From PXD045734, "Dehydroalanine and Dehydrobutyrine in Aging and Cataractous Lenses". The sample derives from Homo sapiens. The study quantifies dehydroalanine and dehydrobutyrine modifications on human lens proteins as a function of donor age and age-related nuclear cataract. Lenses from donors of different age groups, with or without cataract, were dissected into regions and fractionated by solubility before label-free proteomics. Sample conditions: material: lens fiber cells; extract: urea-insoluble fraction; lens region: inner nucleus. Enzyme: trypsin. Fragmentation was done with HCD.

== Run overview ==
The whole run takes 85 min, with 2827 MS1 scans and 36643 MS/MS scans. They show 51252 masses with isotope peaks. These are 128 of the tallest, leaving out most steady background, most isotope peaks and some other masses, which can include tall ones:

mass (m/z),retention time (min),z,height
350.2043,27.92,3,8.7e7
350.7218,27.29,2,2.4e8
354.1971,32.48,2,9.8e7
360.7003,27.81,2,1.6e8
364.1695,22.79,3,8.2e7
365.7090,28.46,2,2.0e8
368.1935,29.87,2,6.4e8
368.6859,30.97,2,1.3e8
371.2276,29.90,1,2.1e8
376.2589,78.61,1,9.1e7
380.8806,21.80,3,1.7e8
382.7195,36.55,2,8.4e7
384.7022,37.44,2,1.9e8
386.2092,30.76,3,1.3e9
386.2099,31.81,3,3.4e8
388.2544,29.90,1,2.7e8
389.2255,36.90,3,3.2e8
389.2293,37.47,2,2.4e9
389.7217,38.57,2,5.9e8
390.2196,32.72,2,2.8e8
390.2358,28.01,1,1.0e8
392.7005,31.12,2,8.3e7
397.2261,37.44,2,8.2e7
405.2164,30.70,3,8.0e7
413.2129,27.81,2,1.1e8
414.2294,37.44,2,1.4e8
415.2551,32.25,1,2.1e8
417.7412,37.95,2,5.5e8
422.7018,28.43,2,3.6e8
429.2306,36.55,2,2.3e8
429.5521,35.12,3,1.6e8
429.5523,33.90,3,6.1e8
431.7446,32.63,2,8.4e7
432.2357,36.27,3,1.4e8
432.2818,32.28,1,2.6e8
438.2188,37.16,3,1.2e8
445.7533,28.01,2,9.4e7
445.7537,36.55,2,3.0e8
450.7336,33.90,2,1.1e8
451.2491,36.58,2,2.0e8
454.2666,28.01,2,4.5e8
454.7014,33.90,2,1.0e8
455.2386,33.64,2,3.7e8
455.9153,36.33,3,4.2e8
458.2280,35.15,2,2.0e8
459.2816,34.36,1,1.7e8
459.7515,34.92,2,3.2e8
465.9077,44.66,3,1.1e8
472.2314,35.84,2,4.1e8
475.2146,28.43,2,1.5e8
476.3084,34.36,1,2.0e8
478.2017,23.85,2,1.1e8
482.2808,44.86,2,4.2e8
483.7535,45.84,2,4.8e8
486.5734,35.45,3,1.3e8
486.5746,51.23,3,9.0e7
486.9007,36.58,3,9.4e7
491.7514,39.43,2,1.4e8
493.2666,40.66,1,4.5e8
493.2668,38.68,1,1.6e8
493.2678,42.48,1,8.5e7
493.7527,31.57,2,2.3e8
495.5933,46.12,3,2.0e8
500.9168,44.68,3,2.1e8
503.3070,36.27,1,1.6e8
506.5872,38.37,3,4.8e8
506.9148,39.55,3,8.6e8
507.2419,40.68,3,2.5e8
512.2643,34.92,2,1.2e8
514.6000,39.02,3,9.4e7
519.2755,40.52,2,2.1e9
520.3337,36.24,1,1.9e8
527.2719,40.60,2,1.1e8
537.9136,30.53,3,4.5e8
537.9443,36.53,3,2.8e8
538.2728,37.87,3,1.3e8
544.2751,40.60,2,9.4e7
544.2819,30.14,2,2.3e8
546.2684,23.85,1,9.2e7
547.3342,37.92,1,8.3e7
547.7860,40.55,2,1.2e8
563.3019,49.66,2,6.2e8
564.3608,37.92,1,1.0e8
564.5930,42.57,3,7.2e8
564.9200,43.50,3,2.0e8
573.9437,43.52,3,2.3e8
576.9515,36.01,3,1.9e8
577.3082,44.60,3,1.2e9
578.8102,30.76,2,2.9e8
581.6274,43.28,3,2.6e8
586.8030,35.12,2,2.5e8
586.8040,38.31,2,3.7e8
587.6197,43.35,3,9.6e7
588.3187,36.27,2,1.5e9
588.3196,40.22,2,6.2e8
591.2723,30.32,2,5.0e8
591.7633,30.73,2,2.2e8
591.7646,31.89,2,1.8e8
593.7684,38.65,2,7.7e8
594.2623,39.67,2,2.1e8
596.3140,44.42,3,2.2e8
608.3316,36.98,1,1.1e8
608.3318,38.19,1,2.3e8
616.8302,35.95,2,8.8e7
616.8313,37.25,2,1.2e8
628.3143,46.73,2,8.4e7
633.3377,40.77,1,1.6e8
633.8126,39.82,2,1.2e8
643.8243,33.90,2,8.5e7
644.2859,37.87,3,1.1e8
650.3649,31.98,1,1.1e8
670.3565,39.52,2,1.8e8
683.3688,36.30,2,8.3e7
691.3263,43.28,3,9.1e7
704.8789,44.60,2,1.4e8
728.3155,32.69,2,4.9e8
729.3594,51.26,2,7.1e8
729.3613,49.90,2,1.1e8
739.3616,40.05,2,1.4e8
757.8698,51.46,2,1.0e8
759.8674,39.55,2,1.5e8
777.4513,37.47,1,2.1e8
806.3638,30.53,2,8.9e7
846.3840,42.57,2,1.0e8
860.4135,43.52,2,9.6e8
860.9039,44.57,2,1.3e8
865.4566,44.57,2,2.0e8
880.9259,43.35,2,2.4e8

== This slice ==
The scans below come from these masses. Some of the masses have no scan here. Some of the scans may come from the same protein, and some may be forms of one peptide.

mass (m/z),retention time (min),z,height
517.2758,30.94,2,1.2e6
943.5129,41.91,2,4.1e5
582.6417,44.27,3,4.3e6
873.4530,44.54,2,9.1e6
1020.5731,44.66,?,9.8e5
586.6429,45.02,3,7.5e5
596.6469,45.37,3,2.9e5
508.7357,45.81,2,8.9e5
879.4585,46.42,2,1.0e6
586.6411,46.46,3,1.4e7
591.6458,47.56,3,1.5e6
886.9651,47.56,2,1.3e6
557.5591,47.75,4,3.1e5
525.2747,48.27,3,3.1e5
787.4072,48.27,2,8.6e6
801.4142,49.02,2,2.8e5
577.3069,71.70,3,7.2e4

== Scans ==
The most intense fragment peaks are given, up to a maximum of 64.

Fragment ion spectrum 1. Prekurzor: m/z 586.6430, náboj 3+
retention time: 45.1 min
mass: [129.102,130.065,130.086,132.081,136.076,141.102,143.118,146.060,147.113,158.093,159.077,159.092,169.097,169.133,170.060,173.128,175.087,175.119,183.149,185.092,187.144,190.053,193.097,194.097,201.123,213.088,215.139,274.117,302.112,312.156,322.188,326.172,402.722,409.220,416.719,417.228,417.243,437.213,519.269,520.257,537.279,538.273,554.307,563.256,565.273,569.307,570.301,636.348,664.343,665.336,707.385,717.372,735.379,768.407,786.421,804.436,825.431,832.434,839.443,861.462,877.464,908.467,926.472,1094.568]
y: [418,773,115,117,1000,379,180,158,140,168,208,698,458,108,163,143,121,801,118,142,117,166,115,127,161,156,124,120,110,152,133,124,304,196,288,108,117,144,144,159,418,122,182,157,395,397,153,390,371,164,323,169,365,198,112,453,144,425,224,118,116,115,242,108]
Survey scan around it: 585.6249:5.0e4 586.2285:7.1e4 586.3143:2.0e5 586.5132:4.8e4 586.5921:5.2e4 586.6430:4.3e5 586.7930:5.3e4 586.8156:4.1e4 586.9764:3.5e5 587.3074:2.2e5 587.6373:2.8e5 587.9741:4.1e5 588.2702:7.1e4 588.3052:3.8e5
ID: KPIDWGAASPAVQS[Formyl]FR (confidence 25%) or KPIDWGAAS[Formyl]PAVQSFR (confidence 5%)
Too few site-determining ions to place the modification firmly.
Fragment ions, assuming the first: 175.119 = y1, 159.092 = imm(W), 832.434 = y7, 565.273 = y4, 664.343 = y5, 735.379 = y6, 416.719 = y7++, 926.472 = b9, 839.443 = b8, 768.407 = b7, 717.372 = y6-H2O, 158.093 = y1-NH3, 437.213 = y3, 322.188 = y2, 326.172 = PID internal, 908.467 = b9-H2O, 1094.568 = b11

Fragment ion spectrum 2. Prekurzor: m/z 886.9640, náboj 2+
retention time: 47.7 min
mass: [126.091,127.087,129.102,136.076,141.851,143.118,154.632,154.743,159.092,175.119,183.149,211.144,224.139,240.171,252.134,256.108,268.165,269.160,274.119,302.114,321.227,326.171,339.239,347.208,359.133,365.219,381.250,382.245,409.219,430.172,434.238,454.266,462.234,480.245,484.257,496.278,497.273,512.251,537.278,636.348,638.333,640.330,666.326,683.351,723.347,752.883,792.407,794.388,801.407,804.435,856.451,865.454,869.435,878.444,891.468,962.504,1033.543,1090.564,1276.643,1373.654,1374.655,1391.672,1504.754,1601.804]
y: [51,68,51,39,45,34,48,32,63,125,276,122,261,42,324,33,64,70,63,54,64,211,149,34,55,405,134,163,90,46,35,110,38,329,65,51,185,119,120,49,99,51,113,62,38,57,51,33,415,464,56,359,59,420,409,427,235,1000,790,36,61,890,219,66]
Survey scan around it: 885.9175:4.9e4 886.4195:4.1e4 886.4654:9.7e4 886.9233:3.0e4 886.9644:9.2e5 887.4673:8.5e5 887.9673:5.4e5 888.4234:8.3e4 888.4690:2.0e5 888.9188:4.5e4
ID: K[Carbamyl]PIDWGAASPAVQSFR (confidence 90%)
Fragment ions: 1090.564 = y11, 1391.672 = y13, 1276.643 = y12, 804.435 = y7, 962.504 = y9, 878.444 = p-NH3++, 801.407 = y15++, 891.468 = y8, 365.219 = b3-NH3, 480.245 = b4-NH3, 252.134 = b2-NH3, 183.149 = PI-CO internal, 1033.543 = y10, 1504.754 = y14, 326.171 = PID internal, 497.273 = b4, 382.245 = b3, 175.119 = y1, 211.144 = PI internal, 537.278 = y4, 512.251 = PIDW internal, 666.326 = b5-NH3, 409.219 = y3, 269.160 = b2, 1601.804 = y15, 268.165 = PAV internal, 159.092 = imm(W), 274.119 = DW-CO internal, 683.351 = b5, 1374.655 = y13-NH3, 752.883 = y14++, 359.133 = DWG internal, 302.114 = DW internal, 792.407 = y15-H2O++, 636.348 = y5, 430.172 = DWGA internal, 462.234 = VQSF internal, 723.347 = b6-NH3, 1373.654 = y13-H2O, 794.388 = b7-NH3

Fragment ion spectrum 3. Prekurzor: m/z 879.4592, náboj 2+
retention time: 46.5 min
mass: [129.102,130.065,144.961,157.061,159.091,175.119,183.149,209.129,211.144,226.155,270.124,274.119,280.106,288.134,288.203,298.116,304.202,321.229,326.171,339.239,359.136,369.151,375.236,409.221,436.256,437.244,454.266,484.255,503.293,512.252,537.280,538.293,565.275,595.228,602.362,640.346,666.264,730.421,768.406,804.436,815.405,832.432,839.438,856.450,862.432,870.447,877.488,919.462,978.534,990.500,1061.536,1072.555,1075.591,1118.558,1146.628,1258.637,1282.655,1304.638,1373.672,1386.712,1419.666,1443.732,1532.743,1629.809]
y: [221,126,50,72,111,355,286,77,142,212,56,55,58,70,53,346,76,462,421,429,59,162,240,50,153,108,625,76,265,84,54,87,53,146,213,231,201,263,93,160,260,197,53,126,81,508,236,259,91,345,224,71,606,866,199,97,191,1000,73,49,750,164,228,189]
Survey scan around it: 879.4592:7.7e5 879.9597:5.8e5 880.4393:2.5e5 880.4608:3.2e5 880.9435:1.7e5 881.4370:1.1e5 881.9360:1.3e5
Compared with scan 2, this peptide measures about 15.01 Da lighter. The peaks in common include that scan's y1, y3, y4 and y7.
ID: KPIDWGAAS[Formyl]PAVQSFR (confidence 80%) or KPIDWGAASPAVQS[Formyl]FR (confidence 5%)
Too few site-determining ions to place the modification firmly.
Fragment ions, assuming the first: 1304.638 = y12, 1118.558 = y11, 1419.666 = y13, 454.266 = b4, 870.447 = p-H2O++, 321.229 = b3-H2O, 339.239 = b3, 326.171 = PID internal, 175.119 = y1, 990.500 = y9, 183.149 = PI-CO internal, 815.405 = y15++, 919.462 = y8, 640.346 = b5, 1532.743 = y14, 1061.536 = y10, 226.155 = b2, 1629.809 = y15, 804.436 = y7, 436.256 = b4-H2O, 211.144 = PI internal, 159.091 = imm(W), 768.406 = b7, 512.252 = PIDW internal, 209.129 = b2-NH3, 359.136 = DWG internal, 537.280 = y4, 839.438 = b8, 409.221 = y3

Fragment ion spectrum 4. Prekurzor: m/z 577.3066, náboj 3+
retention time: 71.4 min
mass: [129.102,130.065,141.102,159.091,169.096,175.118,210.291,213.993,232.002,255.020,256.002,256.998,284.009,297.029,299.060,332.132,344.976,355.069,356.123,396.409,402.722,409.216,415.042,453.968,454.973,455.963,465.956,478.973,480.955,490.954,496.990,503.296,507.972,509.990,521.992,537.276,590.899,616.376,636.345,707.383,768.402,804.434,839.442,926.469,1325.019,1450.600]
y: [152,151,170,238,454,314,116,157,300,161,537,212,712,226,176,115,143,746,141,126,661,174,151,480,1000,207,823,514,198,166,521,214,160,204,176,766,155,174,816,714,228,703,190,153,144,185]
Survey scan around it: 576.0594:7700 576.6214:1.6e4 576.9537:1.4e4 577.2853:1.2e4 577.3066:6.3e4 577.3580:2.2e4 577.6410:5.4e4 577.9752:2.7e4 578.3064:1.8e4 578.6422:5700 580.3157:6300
Against scan 2, the neutral mass is about 43.02 Da lighter. Recurring here: scan 2's y1, y3, y4, y5 and y7.
ID: KPIDWGAASPAVQSFR (confidence 99%)
Fragment ions: 636.345 = y5, 537.276 = y4, 707.383 = y6, 804.434 = y7, 402.722 = y7++, 175.118 = y1, 159.091 = imm(W), 768.402 = b7, 839.442 = b8, 409.216 = y3, 926.469 = b9

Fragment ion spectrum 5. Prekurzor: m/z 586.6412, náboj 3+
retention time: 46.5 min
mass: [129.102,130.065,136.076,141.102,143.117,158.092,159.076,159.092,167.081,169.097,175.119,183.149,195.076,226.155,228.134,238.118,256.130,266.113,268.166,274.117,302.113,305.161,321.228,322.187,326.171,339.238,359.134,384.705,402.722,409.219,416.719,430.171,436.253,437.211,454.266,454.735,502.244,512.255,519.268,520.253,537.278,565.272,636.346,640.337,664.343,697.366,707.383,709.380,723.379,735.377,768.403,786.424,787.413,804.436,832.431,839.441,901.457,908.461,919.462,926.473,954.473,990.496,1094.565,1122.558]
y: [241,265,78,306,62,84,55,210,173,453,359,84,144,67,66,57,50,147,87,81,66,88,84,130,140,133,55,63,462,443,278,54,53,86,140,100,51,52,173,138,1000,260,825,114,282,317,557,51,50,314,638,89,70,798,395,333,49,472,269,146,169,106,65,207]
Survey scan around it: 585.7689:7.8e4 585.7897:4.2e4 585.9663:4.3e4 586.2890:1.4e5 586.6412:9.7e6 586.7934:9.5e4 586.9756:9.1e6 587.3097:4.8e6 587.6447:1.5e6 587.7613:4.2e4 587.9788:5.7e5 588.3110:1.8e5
Against scan 4, this peptide measures about 28.00 Da heavier. The peaks in common include scan 4's b8, y1, y3, y4, y5, y6, y7 and y7++. Shifted by that mass: that scan's b9 to 954.473.
ID: KPIDWGAAS[Formyl]PAVQSFR (confidence 90%)
Fragment ions: 537.278 = y4, 636.346 = y5, 804.436 = y7, 768.403 = b7, 707.383 = y6, 402.722 = y7++, 169.097 = PA internal, 409.219 = y3, 175.119 = y1, 839.441 = b8, 697.366 = b6, 141.102 = PA-CO internal, 919.462 = y8, 159.092 = imm(W), 1122.558 = b11, 519.268 = y4-H2O, 954.473 = b9, 926.473 = a9, 454.266 = b4, 326.171 = PID internal, 520.253 = y4-NH3, 339.238 = b3, 322.187 = y2, 990.496 = y9, 786.424 = y7-H2O, 305.161 = y2-NH3, 268.166 = PAV internal, 158.092 = y1-NH3, 321.228 = b3-H2O, 274.117 = DW-CO internal, 787.413 = y7-NH3, 226.155 = b2, 228.134 = VQ internal, 302.113 = DW internal, 1094.565 = a11, 384.705 = b7++, 359.134 = DWG internal, 430.171 = DWGA internal, 436.253 = b4-H2O, 901.457 = y8-H2O

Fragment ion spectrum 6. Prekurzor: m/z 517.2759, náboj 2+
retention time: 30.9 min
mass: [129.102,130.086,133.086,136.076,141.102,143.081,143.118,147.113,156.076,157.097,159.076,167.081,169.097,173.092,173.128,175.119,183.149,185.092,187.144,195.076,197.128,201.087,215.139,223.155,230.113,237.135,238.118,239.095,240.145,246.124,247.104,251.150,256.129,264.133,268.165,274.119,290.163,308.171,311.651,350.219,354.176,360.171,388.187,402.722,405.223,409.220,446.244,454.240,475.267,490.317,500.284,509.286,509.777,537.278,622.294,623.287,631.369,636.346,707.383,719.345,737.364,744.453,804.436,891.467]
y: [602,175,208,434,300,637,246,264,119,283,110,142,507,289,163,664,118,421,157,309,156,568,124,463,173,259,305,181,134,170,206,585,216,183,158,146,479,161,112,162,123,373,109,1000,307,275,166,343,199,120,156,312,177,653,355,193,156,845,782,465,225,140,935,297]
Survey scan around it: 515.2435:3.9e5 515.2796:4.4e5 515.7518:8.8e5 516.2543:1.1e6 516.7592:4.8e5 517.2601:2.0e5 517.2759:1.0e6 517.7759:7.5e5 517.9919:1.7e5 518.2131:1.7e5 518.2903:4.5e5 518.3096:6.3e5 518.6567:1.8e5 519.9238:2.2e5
Compared with scan 4, this peptide measures about 696.36 Da lighter. Recurring here: scan 4's y1, y3, y4, y5, y6, y7 and y7++. Moved by the same mass: scan 4's b8 to 143.081 (b2 here), b9 to 230.113 (b3 here).
ID: AASPAVQSFR (confidence 99%)
Fragment ions: 402.722 = y7++, 804.436 = y7, 636.346 = y5, 707.383 = y6, 175.119 = y1, 537.278 = y4, 143.081 = b2, 238.118 = ASP-H2O internal, 891.467 = y8, 409.220 = y3, 256.129 = ASP internal, 230.113 = b3, 268.165 = PAV internal

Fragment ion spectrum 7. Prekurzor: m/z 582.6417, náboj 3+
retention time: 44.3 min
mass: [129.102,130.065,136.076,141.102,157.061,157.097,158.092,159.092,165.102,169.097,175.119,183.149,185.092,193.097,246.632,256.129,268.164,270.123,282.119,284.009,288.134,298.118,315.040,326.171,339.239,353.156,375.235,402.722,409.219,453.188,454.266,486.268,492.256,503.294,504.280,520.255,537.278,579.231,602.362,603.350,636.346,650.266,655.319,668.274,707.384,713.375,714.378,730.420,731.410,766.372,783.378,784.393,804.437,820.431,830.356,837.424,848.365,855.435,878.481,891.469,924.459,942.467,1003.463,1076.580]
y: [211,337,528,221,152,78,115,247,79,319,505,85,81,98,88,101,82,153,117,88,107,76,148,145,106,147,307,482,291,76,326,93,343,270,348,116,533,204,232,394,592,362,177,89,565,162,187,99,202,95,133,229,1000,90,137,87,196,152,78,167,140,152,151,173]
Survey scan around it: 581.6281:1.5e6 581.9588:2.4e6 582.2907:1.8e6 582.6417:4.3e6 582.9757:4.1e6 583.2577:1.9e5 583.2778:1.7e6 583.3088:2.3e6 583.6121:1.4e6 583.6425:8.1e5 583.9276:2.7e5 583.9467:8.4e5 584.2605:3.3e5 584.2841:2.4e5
Relative to scan 4, the neutral mass is about 16.01 Da heavier. Shared peaks include that scan's y1, y3, y4, y5, y6, y7 and y7++. Shifted by that mass: scan 4's b7 to 784.393, b8 to 855.435, b9 to 942.467.
ID: KPIDW[Oxidation]GAASPAVQSFR (confidence 70%)
Fragment ions: 804.437 = y7, 636.346 = y5, 707.384 = y6, 537.278 = y4, 175.119 = y1, 402.722 = y7++, 454.266 = b4, 169.097 = PA internal, 409.219 = y3, 159.092 = imm(W), 784.393 = b7, 141.102 = PA-CO internal, 891.469 = y8, 942.467 = b9, 855.435 = b8, 326.171 = PID internal, 924.459 = b9-H2O, 158.092 = y1-NH3, 339.239 = b3, 256.129 = ASP internal, 837.424 = b8-H2O, 268.164 = PAV internal, 185.092 = SP internal, 157.097 = SP-CO internal

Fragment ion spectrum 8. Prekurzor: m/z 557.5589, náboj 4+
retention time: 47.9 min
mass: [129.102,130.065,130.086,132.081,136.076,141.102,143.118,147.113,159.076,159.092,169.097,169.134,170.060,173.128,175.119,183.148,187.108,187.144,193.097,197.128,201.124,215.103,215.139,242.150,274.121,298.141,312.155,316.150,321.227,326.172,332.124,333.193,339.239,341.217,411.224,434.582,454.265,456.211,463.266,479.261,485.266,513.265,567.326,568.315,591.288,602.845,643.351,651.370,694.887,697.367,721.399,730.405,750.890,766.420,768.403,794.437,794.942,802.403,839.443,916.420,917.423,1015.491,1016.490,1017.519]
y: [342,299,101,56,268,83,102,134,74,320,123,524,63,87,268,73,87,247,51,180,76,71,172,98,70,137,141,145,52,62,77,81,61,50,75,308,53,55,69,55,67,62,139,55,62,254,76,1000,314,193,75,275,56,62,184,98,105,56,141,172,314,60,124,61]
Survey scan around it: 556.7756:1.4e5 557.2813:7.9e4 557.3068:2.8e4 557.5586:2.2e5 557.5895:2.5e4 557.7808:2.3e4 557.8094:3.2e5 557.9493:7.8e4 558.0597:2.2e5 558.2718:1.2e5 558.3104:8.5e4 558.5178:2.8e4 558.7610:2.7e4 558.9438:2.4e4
Compared with scan 4, this peptide measures about 497.31 Da heavier. The peaks in common include scan 4's b7 and b8. Moved by the same mass, divided by the ion's charge: that scan's y7++ to 651.370 (y11++ here).
ID: KPIDWGAASPAVQSFRRIVE (confidence 90%)
Fragment ions: 651.370 = y11++, 159.092 = imm(W), 694.887 = y12++, 434.582 = y11+++, 730.405 = y13++, 602.845 = y10++, 697.367 = b6, 768.403 = b7, 839.443 = b8, 567.326 = y9++, 794.942 = y15++ iso1, 794.437 = y15++, 721.399 = y13-H2O++, 326.172 = PID internal, 339.239 = b3, 454.265 = b4, 321.227 = b3-H2O

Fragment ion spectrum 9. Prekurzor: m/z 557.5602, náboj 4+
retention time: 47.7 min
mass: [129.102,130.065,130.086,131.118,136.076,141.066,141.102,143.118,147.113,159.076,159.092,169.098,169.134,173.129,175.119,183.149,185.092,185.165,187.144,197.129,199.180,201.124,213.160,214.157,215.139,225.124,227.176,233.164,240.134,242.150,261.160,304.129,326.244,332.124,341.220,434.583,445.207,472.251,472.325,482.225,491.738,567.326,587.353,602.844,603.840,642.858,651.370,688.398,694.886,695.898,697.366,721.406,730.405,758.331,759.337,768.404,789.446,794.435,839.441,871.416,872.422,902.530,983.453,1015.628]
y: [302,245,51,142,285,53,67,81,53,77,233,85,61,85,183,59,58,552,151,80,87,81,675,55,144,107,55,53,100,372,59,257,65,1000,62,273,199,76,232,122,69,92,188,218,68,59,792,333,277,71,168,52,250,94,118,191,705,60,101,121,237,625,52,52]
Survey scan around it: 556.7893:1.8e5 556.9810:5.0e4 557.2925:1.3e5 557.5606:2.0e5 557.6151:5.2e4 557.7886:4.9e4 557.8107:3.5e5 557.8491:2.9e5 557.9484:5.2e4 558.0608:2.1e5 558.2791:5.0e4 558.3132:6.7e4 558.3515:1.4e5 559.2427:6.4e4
Same precursor as scan 8 and at about the same time. Shared peaks include that scan's b8, y9++, y10++, y11++, y11+++, y12++, y13++ and y15++.
ID: KPIDWGAASPAVQSFRRIVE (confidence 90%)
Fragment ions: 651.370 = y11++, 694.886 = y12++, 434.583 = y11+++, 730.405 = y13++, 159.092 = imm(W), 602.844 = y10++, 768.404 = b7, 697.366 = b6, 839.441 = b8, 567.326 = y9++, 794.435 = y15++, 642.858 = y11-NH3++, 721.406 = y13-H2O++
Likely co-fragmented peptide: VLITTDLLAR, 2+, precursor 557.85. Ions: 175.119 = y1, 213.160 = b2, 326.244 = b3, 472.325 = y4, 587.353 = y5, 688.398 = y6, 789.446 = y7, 902.530 = y8

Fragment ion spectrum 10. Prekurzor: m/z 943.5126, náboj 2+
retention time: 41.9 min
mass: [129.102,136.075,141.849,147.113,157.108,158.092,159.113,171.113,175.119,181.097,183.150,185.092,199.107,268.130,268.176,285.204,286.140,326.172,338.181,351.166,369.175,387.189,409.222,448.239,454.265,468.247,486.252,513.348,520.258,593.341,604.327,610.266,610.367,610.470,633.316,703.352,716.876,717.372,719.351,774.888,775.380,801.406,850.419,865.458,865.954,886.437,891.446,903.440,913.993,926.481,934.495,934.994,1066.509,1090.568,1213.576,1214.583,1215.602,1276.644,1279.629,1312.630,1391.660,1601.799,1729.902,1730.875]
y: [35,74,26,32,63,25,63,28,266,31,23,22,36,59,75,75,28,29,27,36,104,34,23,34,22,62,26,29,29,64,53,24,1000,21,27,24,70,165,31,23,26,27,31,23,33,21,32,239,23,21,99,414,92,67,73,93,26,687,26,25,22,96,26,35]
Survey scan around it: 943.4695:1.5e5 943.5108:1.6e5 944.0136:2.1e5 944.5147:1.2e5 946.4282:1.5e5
Against scan 2, the neutral mass is about 113.10 Da heavier. Recurring here: scan 2's y1, y3, y11, y12, y13, y15 and y15++. Moved by the same mass: that scan's b4 to 610.367 (b5 here).
ID: RKPIDWGAASPAVQSFR (confidence 90%)
Fragment ions: 610.367 = b5, 1276.644 = y12, 934.994 = p-NH3++, 175.119 = y1, 934.495 = p-H2O++, 1601.799 = y15, 268.176 = b2-NH3, 285.204 = b2, 1090.568 = y11, 593.341 = b5-NH3, 157.108 = y1-H2O, 865.954 = y16++ iso1, 326.172 = PID internal, 171.113 = AV internal, 801.406 = y15++, 1729.902 = y16, 158.092 = y1-NH3, 409.222 = y3, 865.458 = y16++, 454.265 = KPID internal, 1391.660 = y13, 185.092 = SP internal

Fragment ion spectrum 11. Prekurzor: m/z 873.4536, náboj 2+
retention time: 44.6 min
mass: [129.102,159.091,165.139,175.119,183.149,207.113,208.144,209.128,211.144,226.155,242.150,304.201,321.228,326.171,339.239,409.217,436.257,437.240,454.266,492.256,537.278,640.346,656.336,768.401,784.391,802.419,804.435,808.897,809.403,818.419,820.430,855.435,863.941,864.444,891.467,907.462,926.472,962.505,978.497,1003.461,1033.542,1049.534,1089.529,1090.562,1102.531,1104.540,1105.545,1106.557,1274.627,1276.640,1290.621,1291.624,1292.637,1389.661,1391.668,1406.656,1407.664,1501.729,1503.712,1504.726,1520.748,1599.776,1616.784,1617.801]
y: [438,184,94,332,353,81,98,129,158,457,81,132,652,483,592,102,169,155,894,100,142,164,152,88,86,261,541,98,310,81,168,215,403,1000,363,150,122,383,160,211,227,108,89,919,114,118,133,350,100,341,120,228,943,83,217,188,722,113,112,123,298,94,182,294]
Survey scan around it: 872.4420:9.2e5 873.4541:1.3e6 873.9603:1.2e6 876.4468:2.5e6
Relative to scan 4, the neutral mass is about 15.99 Da heavier. Recurring here: that scan's y1, y3, y4 and y7. Moved by the same mass: that scan's b7 to 784.391, b8 to 855.435.
ID: KPIDW[Oxidation]GAASPAVQSFR (confidence 65%) or KPIDWGAASP[Oxidation]AVQSFR (confidence 5%)
Too few site-determining ions to place the modification firmly.
Fragment ions, assuming the first: 864.444 = p-H2O++, 1292.637 = y12, 1090.562 = y11, 454.266 = b4, 1407.664 = y13, 321.228 = b3-H2O, 339.239 = b3, 804.435 = y7, 326.171 = PID internal, 226.155 = b2, 962.505 = y9, 891.467 = y8, 183.149 = PI-CO internal, 175.119 = y1, 809.403 = y15++, 1520.748 = y14, 1617.801 = y15, 1033.542 = y10, 855.435 = b8, 159.091 = imm(W), 436.257 = b4-H2O, 211.144 = PI internal, 437.240 = b4-NH3, 656.336 = b5, 537.278 = y4, 209.128 = b2-NH3, 1504.726 = y14-NH3 iso1, 1503.712 = y14-NH3, 409.217 = y3, 1274.627 = y12-H2O, 208.144 = b2-H2O, 1599.776 = y15-H2O, 784.391 = b7, 1389.661 = y13-H2O

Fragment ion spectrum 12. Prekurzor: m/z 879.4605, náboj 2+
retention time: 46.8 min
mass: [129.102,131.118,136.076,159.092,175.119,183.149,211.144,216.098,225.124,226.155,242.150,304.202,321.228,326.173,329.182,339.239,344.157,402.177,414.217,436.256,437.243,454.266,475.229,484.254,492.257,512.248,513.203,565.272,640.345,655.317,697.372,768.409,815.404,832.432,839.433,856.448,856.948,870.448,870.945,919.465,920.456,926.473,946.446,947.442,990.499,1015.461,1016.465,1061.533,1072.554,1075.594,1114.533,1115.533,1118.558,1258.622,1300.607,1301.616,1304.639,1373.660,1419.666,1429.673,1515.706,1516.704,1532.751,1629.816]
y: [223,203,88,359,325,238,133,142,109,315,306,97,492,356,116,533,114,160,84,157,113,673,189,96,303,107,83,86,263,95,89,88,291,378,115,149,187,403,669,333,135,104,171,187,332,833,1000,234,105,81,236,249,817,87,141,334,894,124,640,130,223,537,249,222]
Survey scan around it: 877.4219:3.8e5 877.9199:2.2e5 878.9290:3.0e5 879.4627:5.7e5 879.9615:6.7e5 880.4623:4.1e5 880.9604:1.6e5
The same neutral mass as scan 5, at another charge and at about the same time. A modification may sit on another residue here, which would move the fragments between the two sites. Shared peaks include that scan's b2, b3, b4, b6, b7, y1, y8 and y9.
ID: KPIDWGAASPAVQS[Formyl]FR (confidence 85%)
Fragment ions: 1304.639 = y12, 1118.558 = y11, 454.266 = b4, 870.945 = p-NH3++, 1419.666 = y13, 339.239 = b3, 321.228 = b3-H2O, 870.448 = p-H2O++, 832.432 = y7, 159.092 = imm(W), 326.173 = PID internal, 919.465 = y8, 990.499 = y9, 175.119 = y1, 226.155 = b2, 815.404 = y15++, 640.345 = b5, 1532.751 = y14, 183.149 = PI-CO internal, 1061.533 = y10, 1629.816 = y15, 436.256 = b4-H2O, 211.144 = PI internal, 437.243 = b4-NH3, 512.248 = PIDW internal, 926.473 = b9, 697.372 = b6, 768.409 = b7, 565.272 = y4

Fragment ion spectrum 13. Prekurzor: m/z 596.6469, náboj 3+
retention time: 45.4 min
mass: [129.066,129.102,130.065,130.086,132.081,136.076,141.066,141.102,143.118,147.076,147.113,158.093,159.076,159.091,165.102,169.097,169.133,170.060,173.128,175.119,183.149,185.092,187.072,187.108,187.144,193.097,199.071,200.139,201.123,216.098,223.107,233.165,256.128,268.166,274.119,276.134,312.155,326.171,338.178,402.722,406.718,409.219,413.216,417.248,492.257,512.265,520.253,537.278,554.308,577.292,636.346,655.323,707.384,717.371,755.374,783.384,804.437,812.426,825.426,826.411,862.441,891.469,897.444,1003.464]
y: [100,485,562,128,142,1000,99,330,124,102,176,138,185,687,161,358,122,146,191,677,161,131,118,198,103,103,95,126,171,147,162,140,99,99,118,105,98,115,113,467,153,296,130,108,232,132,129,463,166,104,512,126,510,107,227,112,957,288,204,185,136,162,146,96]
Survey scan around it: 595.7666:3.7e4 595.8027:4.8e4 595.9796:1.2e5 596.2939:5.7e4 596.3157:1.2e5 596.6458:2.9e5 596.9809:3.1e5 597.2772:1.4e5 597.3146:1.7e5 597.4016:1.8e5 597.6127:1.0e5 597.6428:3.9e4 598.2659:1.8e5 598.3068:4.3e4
Against scan 4, the neutral mass is about 58.02 Da heavier. The peaks in common include that scan's y1, y3, y4, y5, y6, y7 and y7++. Shifted by that mass: that scan's b7 to 826.411, b8 to 897.444.
ID: K[Carboxymethyl]PIDWGAASPAVQSFR (confidence 65%)
Fragment ions: 804.437 = y7, 159.091 = imm(W), 175.119 = y1, 636.346 = y5, 707.384 = y6, 402.722 = y7++, 537.278 = y4, 409.219 = y3, 755.374 = b6, 826.411 = b7, 891.469 = y8, 897.444 = b8, 158.093 = y1-NH3, 520.253 = y4-NH3, 326.171 = PID internal, 256.128 = ASP internal, 268.166 = PAV internal

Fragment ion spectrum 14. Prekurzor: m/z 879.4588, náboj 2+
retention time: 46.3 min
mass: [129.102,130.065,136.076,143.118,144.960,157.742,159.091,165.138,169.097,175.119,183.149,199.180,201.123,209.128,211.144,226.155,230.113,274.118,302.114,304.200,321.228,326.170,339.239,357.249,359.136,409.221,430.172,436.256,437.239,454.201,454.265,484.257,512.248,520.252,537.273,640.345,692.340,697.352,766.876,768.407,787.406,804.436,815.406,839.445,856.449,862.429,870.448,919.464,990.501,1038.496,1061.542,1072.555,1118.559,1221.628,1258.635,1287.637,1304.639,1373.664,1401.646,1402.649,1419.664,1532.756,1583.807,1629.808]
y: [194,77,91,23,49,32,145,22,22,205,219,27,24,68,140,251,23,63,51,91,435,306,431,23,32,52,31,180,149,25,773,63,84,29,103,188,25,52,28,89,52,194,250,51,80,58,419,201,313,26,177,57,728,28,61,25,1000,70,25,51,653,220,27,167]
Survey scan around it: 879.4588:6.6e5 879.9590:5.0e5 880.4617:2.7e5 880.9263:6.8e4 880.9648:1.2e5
The same neutral mass as scan 5, in a different charge state and at about the same time. The peaks in common include scan 5's b7, b8, y1, y3, y4, y7, y8 and y9.
ID: KPIDWGAAS[Formyl]PAVQSFR (confidence 90%)
Fragment ions: 1304.639 = y12, 454.265 = b4, 1118.559 = y11, 1419.664 = y13, 321.228 = b3-H2O, 339.239 = b3, 870.448 = p-H2O++, 990.501 = y9, 326.170 = PID internal, 226.155 = b2, 815.406 = y15++, 1532.756 = y14, 183.149 = PI-CO internal, 175.119 = y1, 919.464 = y8, 804.436 = y7, 640.345 = b5, 436.256 = b4-H2O, 1061.542 = y10, 1629.808 = y15, 437.239 = b4-NH3, 159.091 = imm(W), 211.144 = PI internal, 537.273 = y4, 768.407 = b7, 512.248 = PIDW internal, 209.128 = b2-NH3, 274.118 = DW-CO internal, 787.406 = y7-NH3, 409.221 = y3, 839.445 = b8, 302.114 = DW internal, 1402.649 = y13-NH3, 359.136 = DWG internal, 430.172 = DWGA internal, 520.252 = y4-NH3, 1221.628 = b12, 766.876 = y14++, 1401.646 = y13-H2O, 169.097 = PA internal

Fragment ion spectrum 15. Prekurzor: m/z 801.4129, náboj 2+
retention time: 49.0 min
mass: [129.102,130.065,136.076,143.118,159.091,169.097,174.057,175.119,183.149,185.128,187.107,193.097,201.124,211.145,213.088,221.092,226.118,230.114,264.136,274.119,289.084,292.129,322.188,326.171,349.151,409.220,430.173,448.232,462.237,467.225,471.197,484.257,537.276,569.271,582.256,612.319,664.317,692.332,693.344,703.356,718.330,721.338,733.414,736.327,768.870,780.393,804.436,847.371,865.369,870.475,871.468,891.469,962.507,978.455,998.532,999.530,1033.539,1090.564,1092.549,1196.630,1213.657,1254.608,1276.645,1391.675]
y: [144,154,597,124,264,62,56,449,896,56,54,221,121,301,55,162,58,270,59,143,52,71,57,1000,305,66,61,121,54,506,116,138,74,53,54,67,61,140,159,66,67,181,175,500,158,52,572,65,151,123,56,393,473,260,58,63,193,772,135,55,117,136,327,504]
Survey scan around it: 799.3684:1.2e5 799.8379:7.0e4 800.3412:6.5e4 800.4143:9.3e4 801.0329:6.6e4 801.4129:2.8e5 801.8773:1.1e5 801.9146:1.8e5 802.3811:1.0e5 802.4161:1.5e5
Compared with scan 4, this peptide measures about 128.09 Da lighter. The peaks in common include scan 4's y1, y3, y4 and y7.
ID: PIDWGAASPAVQSFR (confidence 99%)
Fragment ions: 326.171 = b3, 183.149 = a2, 1090.564 = y11, 804.436 = y7, 1391.675 = y13, 962.507 = y9, 175.119 = y1, 891.469 = y8, 1276.645 = y12, 211.145 = b2, 230.114 = AAS internal, 159.091 = imm(W), 1033.539 = y10, 537.276 = y4, 409.220 = y3, 169.097 = PA internal, 430.173 = DWGA internal, 322.188 = y2, 462.237 = VQSF internal, 569.271 = b5

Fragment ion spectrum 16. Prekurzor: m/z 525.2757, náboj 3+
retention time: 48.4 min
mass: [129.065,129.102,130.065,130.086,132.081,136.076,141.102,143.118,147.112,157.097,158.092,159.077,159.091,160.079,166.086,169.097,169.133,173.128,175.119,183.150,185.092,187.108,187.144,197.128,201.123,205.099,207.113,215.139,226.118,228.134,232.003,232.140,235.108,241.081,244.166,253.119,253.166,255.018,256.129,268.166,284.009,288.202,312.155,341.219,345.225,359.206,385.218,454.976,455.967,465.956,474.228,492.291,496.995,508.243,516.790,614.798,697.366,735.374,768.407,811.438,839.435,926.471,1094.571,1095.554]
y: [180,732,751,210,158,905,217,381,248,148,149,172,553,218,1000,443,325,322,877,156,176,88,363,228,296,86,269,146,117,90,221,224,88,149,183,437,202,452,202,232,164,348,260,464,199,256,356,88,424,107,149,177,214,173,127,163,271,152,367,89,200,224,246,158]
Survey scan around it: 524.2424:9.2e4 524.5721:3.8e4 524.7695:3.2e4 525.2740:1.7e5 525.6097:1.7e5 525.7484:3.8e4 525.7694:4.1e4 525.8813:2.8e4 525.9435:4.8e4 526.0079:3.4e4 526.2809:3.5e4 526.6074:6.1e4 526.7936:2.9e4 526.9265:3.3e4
Against scan 4, the neutral mass is about 156.09 Da lighter. Shared peaks include scan 4's b7, b8 and b9. Shifted by that mass: scan 4's y3 to 253.119 (y2 here).
ID: KPIDWGAASPAVQSF (confidence 99%)
Fragment ions: 166.086 = y1, 159.091 = imm(W), 253.119 = y2, 768.407 = b7, 697.366 = b6, 1094.571 = b11, 926.471 = b9, 839.435 = b8, 735.374 = y7, 235.108 = y2-H2O

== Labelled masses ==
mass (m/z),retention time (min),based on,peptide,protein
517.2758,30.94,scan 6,AASPAVQSFR,CRYGS
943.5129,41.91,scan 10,RKPIDWGAASPAVQSFR,CRYGS
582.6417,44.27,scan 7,KPIDW[Oxidation]GAASPAVQSFR (uncertain),"CRYGS, if the peptide is right"
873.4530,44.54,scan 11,KPIDW[Oxidation]GAASPAVQSFR (uncertain),"CRYGS, if the peptide is right"
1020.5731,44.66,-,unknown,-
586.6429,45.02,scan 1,KPIDWGAASPAVQS[Formyl]FR (only a guess),"CRYGS, if the peptide is right"
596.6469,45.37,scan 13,K[Carboxymethyl]PIDWGAASPAVQSFR (uncertain),"CRYGS, if the peptide is right"
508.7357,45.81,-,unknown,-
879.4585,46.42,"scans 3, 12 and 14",KPIDWGAAS[Formyl]PAVQSFR,CRYGS
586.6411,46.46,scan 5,KPIDWGAAS[Formyl]PAVQSFR,CRYGS
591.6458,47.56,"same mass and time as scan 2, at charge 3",K[Carbamyl]PIDWGAASPAVQSFR,CRYGS
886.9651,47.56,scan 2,K[Carbamyl]PIDWGAASPAVQSFR,CRYGS
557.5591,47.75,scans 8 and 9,KPIDWGAASPAVQSFRRIVE,CRYGS
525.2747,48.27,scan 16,KPIDWGAASPAVQSF,CRYGS
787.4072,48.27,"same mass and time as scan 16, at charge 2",KPIDWGAASPAVQSF,CRYGS
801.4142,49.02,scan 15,PIDWGAASPAVQSFR,CRYGS
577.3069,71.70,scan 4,KPIDWGAASPAVQSFR,CRYGS

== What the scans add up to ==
- Scans 2, 3, 4, 5, 6, 8, 9, 10, 12, 14, 15 and 16: 6 peptides of Gamma-crystallin S (CRYGS, P22914). These scans cover residues 158-178 of its 178 residues. Scans 1, 7, 11 and 13 may belong here too.